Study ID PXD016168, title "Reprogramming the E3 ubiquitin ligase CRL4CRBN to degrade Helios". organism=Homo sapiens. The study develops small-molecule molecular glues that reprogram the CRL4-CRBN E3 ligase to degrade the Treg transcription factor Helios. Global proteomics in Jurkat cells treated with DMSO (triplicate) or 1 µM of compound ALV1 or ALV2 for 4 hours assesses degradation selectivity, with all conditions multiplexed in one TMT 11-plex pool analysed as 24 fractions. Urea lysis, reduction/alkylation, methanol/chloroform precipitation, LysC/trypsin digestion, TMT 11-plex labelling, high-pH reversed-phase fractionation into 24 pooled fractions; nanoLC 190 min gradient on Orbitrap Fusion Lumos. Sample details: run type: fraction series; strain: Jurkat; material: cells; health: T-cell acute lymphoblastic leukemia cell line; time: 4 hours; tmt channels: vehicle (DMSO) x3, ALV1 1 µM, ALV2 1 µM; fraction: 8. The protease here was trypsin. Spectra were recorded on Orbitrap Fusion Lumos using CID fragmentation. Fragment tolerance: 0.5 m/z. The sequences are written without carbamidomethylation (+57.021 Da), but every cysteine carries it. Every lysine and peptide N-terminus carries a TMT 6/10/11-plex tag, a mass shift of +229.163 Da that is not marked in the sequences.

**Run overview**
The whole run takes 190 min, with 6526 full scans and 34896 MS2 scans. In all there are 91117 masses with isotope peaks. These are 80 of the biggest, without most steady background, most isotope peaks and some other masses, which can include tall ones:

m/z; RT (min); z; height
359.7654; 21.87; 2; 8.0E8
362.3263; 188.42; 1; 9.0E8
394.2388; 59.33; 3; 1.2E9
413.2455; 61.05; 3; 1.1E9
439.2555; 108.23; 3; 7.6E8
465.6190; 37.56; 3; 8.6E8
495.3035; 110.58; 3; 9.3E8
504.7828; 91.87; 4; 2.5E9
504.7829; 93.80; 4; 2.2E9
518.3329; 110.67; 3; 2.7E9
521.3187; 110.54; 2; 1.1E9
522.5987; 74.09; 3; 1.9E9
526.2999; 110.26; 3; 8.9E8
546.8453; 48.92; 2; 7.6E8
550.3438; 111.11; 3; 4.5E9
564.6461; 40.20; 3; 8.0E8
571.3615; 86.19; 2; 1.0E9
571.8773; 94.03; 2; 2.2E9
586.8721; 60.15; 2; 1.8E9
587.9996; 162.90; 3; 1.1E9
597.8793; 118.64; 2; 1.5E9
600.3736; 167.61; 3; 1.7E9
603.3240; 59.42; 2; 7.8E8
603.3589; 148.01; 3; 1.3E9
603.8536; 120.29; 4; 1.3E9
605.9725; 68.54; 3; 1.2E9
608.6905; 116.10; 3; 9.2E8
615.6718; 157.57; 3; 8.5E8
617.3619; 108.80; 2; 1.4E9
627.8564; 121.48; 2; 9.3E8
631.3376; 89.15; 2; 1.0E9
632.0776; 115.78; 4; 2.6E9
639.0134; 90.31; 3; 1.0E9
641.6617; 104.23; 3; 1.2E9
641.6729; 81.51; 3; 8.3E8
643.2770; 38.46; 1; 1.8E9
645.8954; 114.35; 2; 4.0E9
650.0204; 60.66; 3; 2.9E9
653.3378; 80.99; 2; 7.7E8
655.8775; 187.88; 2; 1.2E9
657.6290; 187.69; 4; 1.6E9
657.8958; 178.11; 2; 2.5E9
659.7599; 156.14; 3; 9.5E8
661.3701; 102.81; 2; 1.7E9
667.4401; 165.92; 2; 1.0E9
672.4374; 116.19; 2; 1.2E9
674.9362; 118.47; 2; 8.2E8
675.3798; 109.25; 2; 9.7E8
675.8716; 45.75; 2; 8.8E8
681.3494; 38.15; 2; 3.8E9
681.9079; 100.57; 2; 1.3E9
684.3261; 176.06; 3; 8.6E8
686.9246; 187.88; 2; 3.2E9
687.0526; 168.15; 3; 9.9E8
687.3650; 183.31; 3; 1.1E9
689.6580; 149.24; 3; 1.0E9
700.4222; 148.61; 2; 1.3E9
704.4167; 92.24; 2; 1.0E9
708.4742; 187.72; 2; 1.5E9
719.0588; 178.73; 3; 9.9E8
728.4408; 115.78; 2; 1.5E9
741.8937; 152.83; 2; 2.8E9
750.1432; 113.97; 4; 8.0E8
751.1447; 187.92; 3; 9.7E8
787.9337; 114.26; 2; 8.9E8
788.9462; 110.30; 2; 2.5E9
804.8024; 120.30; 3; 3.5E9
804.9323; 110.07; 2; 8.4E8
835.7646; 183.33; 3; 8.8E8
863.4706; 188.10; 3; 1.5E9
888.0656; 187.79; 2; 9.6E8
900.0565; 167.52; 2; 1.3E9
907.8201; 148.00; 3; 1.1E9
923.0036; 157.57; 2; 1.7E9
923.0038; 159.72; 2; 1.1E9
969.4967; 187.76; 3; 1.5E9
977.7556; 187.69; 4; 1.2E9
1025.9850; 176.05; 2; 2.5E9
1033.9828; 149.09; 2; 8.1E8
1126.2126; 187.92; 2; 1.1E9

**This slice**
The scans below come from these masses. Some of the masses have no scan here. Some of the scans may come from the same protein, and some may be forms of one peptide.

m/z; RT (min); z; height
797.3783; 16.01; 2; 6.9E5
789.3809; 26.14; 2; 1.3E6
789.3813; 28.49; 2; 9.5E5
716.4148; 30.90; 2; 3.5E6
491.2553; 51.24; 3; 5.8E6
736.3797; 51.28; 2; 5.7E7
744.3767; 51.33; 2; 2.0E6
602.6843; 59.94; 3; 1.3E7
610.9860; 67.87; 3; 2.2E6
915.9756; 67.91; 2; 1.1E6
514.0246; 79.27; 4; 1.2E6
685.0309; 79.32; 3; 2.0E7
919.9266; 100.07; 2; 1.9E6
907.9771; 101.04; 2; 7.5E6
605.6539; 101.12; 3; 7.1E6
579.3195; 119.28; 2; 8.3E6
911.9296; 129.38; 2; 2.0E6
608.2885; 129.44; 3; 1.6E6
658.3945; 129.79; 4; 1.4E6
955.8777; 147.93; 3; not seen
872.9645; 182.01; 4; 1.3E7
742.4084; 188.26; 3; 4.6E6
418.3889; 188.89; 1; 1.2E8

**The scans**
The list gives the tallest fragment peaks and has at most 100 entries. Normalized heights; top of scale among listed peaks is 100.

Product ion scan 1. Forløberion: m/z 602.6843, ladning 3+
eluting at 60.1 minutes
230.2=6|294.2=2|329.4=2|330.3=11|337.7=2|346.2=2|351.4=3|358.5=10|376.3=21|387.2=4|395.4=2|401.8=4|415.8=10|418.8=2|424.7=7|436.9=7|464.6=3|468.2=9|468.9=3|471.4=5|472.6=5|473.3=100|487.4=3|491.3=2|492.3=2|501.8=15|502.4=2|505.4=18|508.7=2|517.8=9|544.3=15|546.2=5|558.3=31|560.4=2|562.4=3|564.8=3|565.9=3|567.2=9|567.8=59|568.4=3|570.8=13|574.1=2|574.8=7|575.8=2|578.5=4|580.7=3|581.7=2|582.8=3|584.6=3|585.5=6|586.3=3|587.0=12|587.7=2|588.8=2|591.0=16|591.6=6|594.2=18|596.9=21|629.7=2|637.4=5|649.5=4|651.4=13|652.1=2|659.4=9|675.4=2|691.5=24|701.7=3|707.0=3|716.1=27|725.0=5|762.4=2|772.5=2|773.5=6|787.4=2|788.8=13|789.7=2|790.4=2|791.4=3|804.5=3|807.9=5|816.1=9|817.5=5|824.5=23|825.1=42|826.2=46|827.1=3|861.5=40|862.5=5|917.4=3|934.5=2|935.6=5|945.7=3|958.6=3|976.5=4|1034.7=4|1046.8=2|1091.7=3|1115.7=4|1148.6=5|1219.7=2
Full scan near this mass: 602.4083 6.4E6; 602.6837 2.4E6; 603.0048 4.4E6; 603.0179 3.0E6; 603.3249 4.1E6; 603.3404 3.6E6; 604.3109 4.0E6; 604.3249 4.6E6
Best hit: KNEDGLWEK
Reliability: secure
Annotated peaks: y1 (376.3), b3 2+ (415.8), b4 2+ (473.3), b5 2+ (501.8), y2 (505.4), y7-H2O 2+ (544.3), b6 2+ (558.3), p-H2O 3+ (596.9), b7 2+ (651.4), y3 (691.5), b8 2+ (716.1), y4 (804.5), y5 (861.5), y5 13C (862.5), b4 (945.7), y6 (976.5), b6 (1115.7), y8 (1219.7)

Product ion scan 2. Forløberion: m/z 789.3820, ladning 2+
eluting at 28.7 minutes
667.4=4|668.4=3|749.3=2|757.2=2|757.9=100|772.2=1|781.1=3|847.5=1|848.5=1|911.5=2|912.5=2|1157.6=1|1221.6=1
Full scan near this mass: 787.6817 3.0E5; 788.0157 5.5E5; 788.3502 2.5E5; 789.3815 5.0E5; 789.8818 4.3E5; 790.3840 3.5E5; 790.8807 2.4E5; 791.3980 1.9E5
Best hit: QM[Oxidation]YQDCMK
Reliability: probable
Annotated peaks: y3 (667.4), b5 (911.5)

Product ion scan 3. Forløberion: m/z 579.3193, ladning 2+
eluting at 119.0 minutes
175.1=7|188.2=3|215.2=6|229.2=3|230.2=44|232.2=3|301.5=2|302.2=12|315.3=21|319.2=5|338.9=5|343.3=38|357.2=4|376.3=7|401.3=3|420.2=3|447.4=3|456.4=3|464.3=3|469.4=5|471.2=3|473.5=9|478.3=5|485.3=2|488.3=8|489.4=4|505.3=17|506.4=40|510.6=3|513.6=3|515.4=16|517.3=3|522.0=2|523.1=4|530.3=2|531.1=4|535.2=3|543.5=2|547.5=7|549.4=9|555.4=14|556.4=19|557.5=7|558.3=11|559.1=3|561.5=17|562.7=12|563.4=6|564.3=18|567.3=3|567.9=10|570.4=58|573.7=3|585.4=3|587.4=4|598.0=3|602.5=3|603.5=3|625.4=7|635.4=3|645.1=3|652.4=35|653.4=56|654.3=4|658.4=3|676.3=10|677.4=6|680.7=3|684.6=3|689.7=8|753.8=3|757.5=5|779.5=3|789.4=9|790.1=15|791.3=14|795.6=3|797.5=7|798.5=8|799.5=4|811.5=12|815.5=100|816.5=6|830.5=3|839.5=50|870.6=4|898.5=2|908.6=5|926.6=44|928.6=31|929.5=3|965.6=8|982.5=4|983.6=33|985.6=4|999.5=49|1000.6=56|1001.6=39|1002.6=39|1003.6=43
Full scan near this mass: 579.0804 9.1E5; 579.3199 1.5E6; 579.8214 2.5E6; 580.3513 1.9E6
Best hit: LYFWSGR
Reliability: secure
Annotated peaks: y1 (175.1), y2-NH3 (215.2), y2 (232.2), y3-NH3 (302.2), a1 (315.3), y3 (319.2), b1 (343.3), a2 (478.3), y4 (505.3), b2 (506.4), p-H2O 2+ (570.4), a3 (625.4), y5 (652.4), b3 (653.4), b3 13C (654.3), y6-H2O (797.5), a4 (811.5), y6 (815.5), y6 13C (816.5), b4 (839.5), b5-H2O (908.6), b5 (926.6), b6-H2O (965.6), b6 (983.6)

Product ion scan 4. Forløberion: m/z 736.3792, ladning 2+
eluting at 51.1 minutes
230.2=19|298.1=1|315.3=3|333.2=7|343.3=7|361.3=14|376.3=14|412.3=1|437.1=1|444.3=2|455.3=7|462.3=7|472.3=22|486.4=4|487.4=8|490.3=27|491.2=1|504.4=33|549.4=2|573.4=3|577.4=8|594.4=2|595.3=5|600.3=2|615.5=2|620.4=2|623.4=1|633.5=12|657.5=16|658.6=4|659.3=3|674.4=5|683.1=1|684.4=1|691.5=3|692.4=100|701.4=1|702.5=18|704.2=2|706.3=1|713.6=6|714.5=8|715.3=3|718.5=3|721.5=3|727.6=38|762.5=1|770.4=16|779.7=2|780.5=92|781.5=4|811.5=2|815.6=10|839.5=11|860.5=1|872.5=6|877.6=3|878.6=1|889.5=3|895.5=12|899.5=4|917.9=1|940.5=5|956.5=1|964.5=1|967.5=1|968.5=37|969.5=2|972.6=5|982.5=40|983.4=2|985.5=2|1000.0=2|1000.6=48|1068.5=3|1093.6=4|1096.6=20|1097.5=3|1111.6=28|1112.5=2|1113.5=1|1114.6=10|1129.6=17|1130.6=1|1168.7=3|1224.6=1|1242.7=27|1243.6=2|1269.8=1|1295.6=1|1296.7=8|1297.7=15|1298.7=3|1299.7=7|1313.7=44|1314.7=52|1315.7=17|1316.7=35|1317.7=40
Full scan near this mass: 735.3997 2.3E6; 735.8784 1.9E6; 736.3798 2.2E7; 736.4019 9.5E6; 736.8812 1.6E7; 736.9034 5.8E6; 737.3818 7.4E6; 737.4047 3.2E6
Best hit: MESDFEQK
Reliability: secure
Annotated peaks: a1 (333.2), b1 (361.3), y1 (376.3), a2 (462.3), b2-H2O (472.3), y2-H2O (486.4), y2-NH3 (487.4), b2 (490.3), b2 13C (491.2), y2 (504.4), a3 (549.4), b3 (577.4), y3 (633.5), b4-H2O (674.4), b4 (692.4), p-H2O 2+ (727.6), y4 (780.5), y4 13C (781.5), b5 (839.5), y5-H2O (877.6), y5 (895.5), a6 (940.5), b6 (968.5), b6 13C (969.5), y6 (982.5), y6 13C (983.4), a7 (1068.5), y7-H2O (1093.6), b7 (1096.6), b7 13C (1097.5), y7 (1111.6), y7 13C (1112.5)

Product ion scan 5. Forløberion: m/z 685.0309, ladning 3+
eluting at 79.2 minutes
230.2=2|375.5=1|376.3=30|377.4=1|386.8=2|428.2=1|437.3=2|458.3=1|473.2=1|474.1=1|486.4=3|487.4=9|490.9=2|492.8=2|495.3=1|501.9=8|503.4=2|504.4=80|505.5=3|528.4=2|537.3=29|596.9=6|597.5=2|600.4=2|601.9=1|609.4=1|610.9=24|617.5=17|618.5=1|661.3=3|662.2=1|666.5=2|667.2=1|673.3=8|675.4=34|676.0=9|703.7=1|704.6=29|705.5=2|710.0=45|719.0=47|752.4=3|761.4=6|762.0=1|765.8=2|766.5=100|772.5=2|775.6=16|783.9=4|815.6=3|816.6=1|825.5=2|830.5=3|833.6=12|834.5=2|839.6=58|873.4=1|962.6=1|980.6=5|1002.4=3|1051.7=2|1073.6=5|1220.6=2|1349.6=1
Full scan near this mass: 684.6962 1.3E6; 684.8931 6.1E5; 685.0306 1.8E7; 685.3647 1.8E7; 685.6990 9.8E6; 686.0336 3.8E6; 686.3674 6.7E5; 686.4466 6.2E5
Best hit: QHNYTEAFESLQK
Reliability: secure
Annotated peaks: y1 (376.3), y1 13C (377.4), b4 2+ (386.8), y2-H2O (486.4), y2-NH3 (487.4), b6-H2O 2+ (492.8), b6 2+ (501.9), y2 (504.4), y2 13C (505.5), b7-H2O 2+ (528.4), b7 2+ (537.3), b8 2+ (610.9), y3 (617.5), y3 13C (618.5), b9-H2O 2+ (666.5), b9 2+ (675.4), y4 (704.6), y4 13C (705.5), b10-H2O 2+ (710.0), b10 2+ (719.0), b11-H2O 2+ (766.5), b4 (772.5), b11 2+ (775.6), y5-H2O (815.6), y5-H2O 13C (816.6), b12-H2O 2+ (830.5), y5 (833.6), y5 13C (834.5), b12 2+ (839.6), y6 (980.6), b6 (1002.4), y7 (1051.7), b7 (1073.6), b8 (1220.6)

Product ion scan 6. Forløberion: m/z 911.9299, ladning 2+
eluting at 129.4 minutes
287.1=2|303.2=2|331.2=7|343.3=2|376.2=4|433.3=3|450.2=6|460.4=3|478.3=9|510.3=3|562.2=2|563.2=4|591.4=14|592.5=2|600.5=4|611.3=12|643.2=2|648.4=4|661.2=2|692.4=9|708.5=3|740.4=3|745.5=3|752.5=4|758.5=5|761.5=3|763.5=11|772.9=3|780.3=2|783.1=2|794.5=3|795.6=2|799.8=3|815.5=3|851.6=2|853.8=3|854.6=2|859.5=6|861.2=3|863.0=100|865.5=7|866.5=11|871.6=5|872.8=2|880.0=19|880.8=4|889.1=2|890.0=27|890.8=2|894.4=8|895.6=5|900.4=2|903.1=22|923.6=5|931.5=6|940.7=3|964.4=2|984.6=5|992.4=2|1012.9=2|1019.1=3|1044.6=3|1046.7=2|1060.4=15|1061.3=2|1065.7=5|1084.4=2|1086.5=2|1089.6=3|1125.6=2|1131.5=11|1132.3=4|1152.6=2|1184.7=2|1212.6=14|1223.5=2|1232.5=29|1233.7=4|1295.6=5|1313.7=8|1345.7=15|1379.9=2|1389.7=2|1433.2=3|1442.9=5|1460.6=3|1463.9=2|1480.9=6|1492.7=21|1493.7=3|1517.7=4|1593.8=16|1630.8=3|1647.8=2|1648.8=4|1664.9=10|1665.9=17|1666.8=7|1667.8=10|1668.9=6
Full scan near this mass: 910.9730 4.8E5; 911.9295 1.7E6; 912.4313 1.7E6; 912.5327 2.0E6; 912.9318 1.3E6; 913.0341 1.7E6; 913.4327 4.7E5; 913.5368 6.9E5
Best hit: TFLTACCETFGMR
Reliability: secure
Annotated peaks: a1 (303.2), b1 (331.2), a2 (450.2), b2-H2O (460.4), b2 (478.3), y4 (510.3), b3 (591.4), b3 13C (592.5), y5 (611.3), b4 (692.4), y6 (740.4), b5-H2O (745.5), b5 (763.5), y7 (900.4), p-H2O 2+ (903.1), b6 (923.6), y8 (1060.4), y8 13C (1061.3), y9 (1131.5), b8 (1212.6), y10 (1232.5), y10 13C (1233.7), b9-H2O (1295.6), b9 (1313.7), y11 (1345.7), b10 (1460.6), y12 (1492.7), y12 13C (1493.7), b11 (1517.7), b12-H2O (1630.8), b12 (1648.8)

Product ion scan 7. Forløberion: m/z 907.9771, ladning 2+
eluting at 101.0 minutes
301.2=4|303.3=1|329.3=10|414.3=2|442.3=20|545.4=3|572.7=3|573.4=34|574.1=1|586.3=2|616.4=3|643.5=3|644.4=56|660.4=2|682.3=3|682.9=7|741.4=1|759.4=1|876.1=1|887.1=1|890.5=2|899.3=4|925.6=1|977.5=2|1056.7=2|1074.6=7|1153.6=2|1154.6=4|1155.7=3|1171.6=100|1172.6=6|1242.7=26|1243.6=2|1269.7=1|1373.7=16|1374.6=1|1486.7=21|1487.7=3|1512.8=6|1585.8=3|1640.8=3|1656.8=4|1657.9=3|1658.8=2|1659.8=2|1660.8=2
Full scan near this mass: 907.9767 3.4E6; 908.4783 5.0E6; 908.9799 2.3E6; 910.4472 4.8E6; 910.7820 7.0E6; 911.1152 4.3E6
Best hit: VLMAPPSMVNNEQR
Reliability: secure
Annotated peaks: a1 (301.2), y2 (303.3), b1 (329.3), b2 (442.3), a3 (545.4), b3 (573.4), y10 2+ (586.3), a4 (616.4), b4 (644.4), y5 (660.4), y6 (759.4), y7 (890.5), b7 (925.6), y8 (977.5), b8 (1056.7), y9 (1074.6), y10-H2O (1153.6), y10-NH3 (1154.6), b9 (1155.7), y10 (1171.6), y10 13C (1172.6), y11 (1242.7), y11 13C (1243.6), b10 (1269.7), y12 (1373.7), y12 13C (1374.6), y13 (1486.7), y13 13C (1487.7), b12 (1512.8), b13 (1640.8)

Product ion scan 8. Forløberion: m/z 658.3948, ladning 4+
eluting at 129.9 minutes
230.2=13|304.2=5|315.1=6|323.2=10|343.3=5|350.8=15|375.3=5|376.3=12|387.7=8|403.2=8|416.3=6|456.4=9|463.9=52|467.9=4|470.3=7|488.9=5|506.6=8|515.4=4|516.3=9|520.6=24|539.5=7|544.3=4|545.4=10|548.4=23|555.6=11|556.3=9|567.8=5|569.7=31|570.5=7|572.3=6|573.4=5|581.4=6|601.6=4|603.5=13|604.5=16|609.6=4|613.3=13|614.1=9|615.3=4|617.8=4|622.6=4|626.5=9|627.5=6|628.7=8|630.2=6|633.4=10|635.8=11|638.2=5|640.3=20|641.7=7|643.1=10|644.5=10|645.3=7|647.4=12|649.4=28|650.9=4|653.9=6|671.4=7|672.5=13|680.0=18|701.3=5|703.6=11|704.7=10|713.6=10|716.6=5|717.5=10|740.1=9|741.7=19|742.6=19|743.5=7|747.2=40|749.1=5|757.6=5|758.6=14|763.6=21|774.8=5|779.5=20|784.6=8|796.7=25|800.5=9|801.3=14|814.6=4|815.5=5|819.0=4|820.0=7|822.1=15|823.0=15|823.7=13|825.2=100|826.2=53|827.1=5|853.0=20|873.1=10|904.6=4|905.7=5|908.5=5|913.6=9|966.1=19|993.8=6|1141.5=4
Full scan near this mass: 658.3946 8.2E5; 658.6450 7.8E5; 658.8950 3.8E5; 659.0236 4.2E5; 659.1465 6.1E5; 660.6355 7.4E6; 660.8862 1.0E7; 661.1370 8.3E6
Best hit: IKPEIVSVTAACEELRK
Reliability: secure
Annotated peaks: y3 2+ (323.2), b1 (343.3), b2 2+ (350.8), y1 (376.3), b4 2+ (463.9), y2-NH3 (515.4), b5 2+ (520.6), y8 2+ (603.5), a2 (672.5), y10 2+ (703.6), b9 2+ (713.6), b10-H2O 2+ (740.1), y11 2+ (747.2), b10 2+ (749.1), y16 3+ (763.6), b3-H2O (779.5), b11 2+ (784.6), y12 2+ (796.7), y13 2+ (853.0), y15 2+ (966.1)

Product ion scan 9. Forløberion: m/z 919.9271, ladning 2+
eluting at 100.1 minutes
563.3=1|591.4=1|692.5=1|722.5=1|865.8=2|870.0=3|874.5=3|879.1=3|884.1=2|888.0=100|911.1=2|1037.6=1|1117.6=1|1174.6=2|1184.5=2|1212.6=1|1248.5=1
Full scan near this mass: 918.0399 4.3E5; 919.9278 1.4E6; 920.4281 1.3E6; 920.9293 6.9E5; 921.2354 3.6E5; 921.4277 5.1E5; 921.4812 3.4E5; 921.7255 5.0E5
Best hit: TFLTACCETFGM[Oxidation]R
Reliability: probable
Annotated peaks: b8 (1212.6)

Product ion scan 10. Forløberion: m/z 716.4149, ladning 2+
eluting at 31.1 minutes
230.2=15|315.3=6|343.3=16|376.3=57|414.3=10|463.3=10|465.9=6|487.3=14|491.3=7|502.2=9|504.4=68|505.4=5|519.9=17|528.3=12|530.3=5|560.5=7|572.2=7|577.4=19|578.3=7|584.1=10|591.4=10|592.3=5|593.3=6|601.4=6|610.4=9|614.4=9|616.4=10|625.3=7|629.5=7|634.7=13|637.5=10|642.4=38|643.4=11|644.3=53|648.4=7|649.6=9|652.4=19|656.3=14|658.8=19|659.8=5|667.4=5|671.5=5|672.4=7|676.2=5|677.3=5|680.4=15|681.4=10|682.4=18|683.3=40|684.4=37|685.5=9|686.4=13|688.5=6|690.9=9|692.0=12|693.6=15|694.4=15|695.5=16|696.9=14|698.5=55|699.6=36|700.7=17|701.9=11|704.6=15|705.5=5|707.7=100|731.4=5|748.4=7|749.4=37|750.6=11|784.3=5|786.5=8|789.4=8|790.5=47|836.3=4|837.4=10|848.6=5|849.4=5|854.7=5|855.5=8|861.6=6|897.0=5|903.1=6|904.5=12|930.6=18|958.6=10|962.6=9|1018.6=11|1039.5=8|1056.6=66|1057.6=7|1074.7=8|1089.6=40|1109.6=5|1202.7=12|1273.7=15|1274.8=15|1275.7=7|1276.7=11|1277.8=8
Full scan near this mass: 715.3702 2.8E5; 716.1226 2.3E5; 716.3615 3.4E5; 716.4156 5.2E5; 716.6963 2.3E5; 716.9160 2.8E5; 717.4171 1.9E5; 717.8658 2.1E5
Best hit: IANNPTTDK
Reliability: secure
Annotated peaks: a1 (315.3), b1 (343.3), y1 (376.3), b2 (414.3), y2 (491.3), b3 (528.3), y3 (592.3), a4 (614.4), b4-NH3 (625.3), b4 (642.4), b4 13C (643.4), p-H2O 2+ (707.7), y5 (790.5), y6 (904.5), y7 (1018.6), b8-NH3 (1039.5), b8 (1056.6), b8 13C (1057.6), y8 (1089.6)

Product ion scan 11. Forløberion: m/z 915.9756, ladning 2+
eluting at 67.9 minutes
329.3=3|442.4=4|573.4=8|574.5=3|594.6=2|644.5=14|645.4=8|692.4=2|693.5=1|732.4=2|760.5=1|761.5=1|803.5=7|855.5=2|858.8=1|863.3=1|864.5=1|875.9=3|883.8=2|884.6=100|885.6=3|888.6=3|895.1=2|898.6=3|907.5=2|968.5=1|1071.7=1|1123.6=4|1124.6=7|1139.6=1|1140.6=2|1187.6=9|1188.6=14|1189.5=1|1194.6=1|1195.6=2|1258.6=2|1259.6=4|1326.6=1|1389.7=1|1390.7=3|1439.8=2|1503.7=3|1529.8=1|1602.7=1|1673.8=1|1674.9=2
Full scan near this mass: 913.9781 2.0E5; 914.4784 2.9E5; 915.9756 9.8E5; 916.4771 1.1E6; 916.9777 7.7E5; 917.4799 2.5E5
Compared with scan 7, the neutral mass is about 16.00 Da heavier. Recurring here: that scan's b1, b2, b3 and b4. Shifted by that mass: that scan's y10 to 1187.6.
Best hit: VLMAPPSM[Oxidation]VNNEQR
Reliability: probable
Annotated peaks: b1 (329.3), b2 (442.4), b3 (573.4), b3 13C (574.5), b4 (644.5), y7-H2O (888.6), y10 (1187.6)

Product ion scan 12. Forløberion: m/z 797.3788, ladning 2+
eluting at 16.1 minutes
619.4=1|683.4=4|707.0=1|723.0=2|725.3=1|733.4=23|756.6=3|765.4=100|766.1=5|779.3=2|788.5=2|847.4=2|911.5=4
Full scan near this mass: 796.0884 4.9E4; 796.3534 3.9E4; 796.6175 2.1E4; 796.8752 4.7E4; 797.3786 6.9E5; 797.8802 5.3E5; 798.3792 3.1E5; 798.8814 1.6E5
Best hit: QM[Oxidation]YQDCM[Oxidation]K
Reliability: uncertain
Annotated peaks: y3 (683.4), b5 (911.5)

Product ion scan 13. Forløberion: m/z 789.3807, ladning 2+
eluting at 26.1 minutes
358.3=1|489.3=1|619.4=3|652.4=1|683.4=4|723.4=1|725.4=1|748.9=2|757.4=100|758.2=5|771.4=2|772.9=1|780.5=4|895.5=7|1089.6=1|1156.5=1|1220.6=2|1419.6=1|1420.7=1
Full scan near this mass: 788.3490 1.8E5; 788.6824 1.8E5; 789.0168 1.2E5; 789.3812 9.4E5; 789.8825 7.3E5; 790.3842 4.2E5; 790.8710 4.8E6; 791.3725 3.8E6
Best hit: QMYQDCM[Oxidation]K
Reliability: probable
Annotated peaks: b2 (489.3), b3 (652.4), y3 (683.4), b5 (895.5), y6 (1089.6), y7 (1220.6)

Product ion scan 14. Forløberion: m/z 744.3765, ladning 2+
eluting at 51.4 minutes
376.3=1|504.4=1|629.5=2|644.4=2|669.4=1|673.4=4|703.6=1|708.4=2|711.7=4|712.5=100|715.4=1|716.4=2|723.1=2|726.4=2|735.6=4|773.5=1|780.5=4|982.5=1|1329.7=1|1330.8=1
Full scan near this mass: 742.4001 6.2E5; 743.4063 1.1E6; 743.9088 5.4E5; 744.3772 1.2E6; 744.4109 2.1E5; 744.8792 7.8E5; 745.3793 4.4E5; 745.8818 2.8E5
Compared with scan 4, the neutral mass is about 15.99 Da heavier. Recurring here: that scan's y1, y2 and y4. Moved by the same mass: that scan's b4 to 708.4.
Best hit: M[Oxidation]ESDFEQK
Reliability: probable
Annotated peaks: y1 (376.3), y2 (504.4), b4 (708.4), p-H2O 2+ (735.6), y4 (780.5)

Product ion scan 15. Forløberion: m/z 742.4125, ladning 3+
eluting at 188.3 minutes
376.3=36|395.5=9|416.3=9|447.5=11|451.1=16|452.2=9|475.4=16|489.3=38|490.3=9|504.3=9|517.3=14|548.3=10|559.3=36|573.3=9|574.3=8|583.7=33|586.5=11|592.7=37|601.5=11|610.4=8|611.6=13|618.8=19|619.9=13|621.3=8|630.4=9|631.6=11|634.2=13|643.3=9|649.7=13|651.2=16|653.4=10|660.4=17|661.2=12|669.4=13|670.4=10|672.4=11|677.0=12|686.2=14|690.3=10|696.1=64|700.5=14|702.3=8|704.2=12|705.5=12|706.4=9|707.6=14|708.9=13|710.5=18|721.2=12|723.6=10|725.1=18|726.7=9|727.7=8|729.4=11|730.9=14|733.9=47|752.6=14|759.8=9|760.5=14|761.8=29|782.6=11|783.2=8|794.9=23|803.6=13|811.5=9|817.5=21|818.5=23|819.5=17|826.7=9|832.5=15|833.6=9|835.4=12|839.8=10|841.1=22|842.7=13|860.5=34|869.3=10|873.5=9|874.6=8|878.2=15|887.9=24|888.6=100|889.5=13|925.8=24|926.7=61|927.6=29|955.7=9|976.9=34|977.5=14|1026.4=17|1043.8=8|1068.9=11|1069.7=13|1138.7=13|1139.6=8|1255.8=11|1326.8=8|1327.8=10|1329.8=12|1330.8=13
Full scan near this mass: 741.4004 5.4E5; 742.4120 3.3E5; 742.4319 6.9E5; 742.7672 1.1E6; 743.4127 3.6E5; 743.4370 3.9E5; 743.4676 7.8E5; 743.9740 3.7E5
Best hit: VDYVLFQAATAIMEAVVR
Reliability: probable
Annotated peaks: a2 (416.3), y5 (573.3), b8 2+ (583.7), y12 2+ (630.4), b10 2+ (669.4), b11-H2O 2+ (696.1), y13 2+ or y6 (704.2), y14 2+ (760.5), b12 2+ (761.8), y7 (817.5), y8 (888.6), y8 13C (889.5), b16 2+ (976.9), b17 2+ (1026.4), y10-NH3 (1043.8)

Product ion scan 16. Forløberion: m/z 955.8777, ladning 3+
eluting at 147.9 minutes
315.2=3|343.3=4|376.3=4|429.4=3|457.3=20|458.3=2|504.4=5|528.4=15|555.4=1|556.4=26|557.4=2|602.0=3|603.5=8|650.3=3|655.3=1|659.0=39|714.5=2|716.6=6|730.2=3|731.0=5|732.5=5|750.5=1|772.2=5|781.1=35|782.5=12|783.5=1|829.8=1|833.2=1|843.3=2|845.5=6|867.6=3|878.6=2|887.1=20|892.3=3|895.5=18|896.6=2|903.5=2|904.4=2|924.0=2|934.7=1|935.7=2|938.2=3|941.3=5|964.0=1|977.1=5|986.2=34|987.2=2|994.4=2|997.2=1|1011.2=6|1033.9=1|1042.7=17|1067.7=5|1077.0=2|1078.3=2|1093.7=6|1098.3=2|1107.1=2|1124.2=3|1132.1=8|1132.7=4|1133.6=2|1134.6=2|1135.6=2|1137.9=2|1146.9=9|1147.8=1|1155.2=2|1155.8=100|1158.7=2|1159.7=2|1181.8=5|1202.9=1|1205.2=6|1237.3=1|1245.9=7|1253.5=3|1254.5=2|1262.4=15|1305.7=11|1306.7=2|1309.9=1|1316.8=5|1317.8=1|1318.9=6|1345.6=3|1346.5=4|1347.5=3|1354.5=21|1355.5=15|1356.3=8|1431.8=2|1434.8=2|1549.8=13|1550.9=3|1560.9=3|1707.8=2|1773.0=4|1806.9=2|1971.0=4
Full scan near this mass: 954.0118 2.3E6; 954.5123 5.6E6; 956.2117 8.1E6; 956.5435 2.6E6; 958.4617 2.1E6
Best hit: INVPELPTPDEDNKLEVQK
Reliability: secure
Annotated peaks: a1 (315.2), b1 (343.3), y1 (376.3), a2 (429.4), b2 (457.3), b2 13C (458.3), y2 (504.4), a3 (528.4), b3 (556.4), b3 13C (557.4), y6 2+ (602.0), y3 (603.5), y7 2+ (659.0), y8 2+ (716.6), y4 (732.5), y9 2+ (781.1), b5 (782.5), b5 13C (783.5), y5 (845.5), y11 2+ (887.1), b6 (895.5), b6 13C (896.6), y13-H2O 2+ (977.1), y13 2+ (986.2), b14 2+ (1011.2), y14 2+ (1042.7), b15 2+ (1067.7), b8 (1093.7), y15-H2O 2+ (1098.3), b16 2+ (1132.1), y16-H2O 2+ (1146.9), y16 2+ (1155.8), b17 2+ (1181.8), y17 2+ (1205.2), b18 2+ (1245.9), y18 2+ (1262.4), b10 (1305.7), b10 13C (1306.7), y7 (1316.8), y7 13C (1317.8), b11 (1434.8), b12 (1549.8), b12 13C (1550.9), y9 (1560.9), y11 (1773.0), y13 (1971.0)

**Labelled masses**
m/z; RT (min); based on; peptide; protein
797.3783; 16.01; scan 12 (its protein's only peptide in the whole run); QM[Oxidation]YQDCM[Oxidation]K (uncertain); IRF2BPL, if the peptide is right (rests on one peptide)
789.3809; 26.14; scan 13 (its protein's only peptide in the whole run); QMYQDCM[Oxidation]K; IRF2BPL (rests on one peptide)
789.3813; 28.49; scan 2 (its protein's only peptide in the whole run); QM[Oxidation]YQDCMK; IRF2BPL (rests on one peptide)
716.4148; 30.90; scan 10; IANNPTTDK; VAV3
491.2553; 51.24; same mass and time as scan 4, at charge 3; MESDFEQK; DIAPH1
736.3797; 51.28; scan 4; MESDFEQK; DIAPH1
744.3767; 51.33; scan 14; M[Oxidation]ESDFEQK; DIAPH1
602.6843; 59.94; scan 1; KNEDGLWEK; NTAN1
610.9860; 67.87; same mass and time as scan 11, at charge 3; VLMAPPSM[Oxidation]VNNEQR; XPO4
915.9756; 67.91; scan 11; VLMAPPSM[Oxidation]VNNEQR; XPO4
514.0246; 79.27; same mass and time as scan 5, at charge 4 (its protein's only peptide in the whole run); QHNYTEAFESLQK; MKLN1 (rests on one peptide)
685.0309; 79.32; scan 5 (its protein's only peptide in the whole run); QHNYTEAFESLQK; MKLN1 (rests on one peptide)
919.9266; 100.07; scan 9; TFLTACCETFGM[Oxidation]R; VAV3
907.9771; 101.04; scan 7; VLMAPPSMVNNEQR; XPO4
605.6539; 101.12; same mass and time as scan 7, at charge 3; VLMAPPSMVNNEQR; XPO4
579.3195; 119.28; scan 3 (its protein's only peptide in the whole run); LYFWSGR; HCFC2 (rests on one peptide)
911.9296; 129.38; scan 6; TFLTACCETFGMR; VAV3
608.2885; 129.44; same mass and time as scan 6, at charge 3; TFLTACCETFGMR; VAV3
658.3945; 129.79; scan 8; IKPEIVSVTAACEELRK; DIAPH1
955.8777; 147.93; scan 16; INVPELPTPDEDNKLEVQK; ZW10
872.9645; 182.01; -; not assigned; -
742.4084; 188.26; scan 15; VDYVLFQAATAIMEAVVR; XPO4
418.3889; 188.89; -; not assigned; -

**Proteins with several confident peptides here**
- Scans 4, 8 and 14: 2 peptides of Protein diaphanous homolog 1 (DIAPH1, O60610). These scans cover residues 505-512 and 953-969 of its 1272 residues.
- Scans 6, 9 and 10: 2 peptides of Guanine nucleotide exchange factor VAV3 (VAV3, Q9UKW4). These scans cover residues 77-89 and 452-460 of its 847 residues.
- Scans 7, 11 and 15: 2 peptides of Exportin-4 (XPO4, Q9C0E2). These scans cover residues 21-34 and 63-80 of its 1151 residues.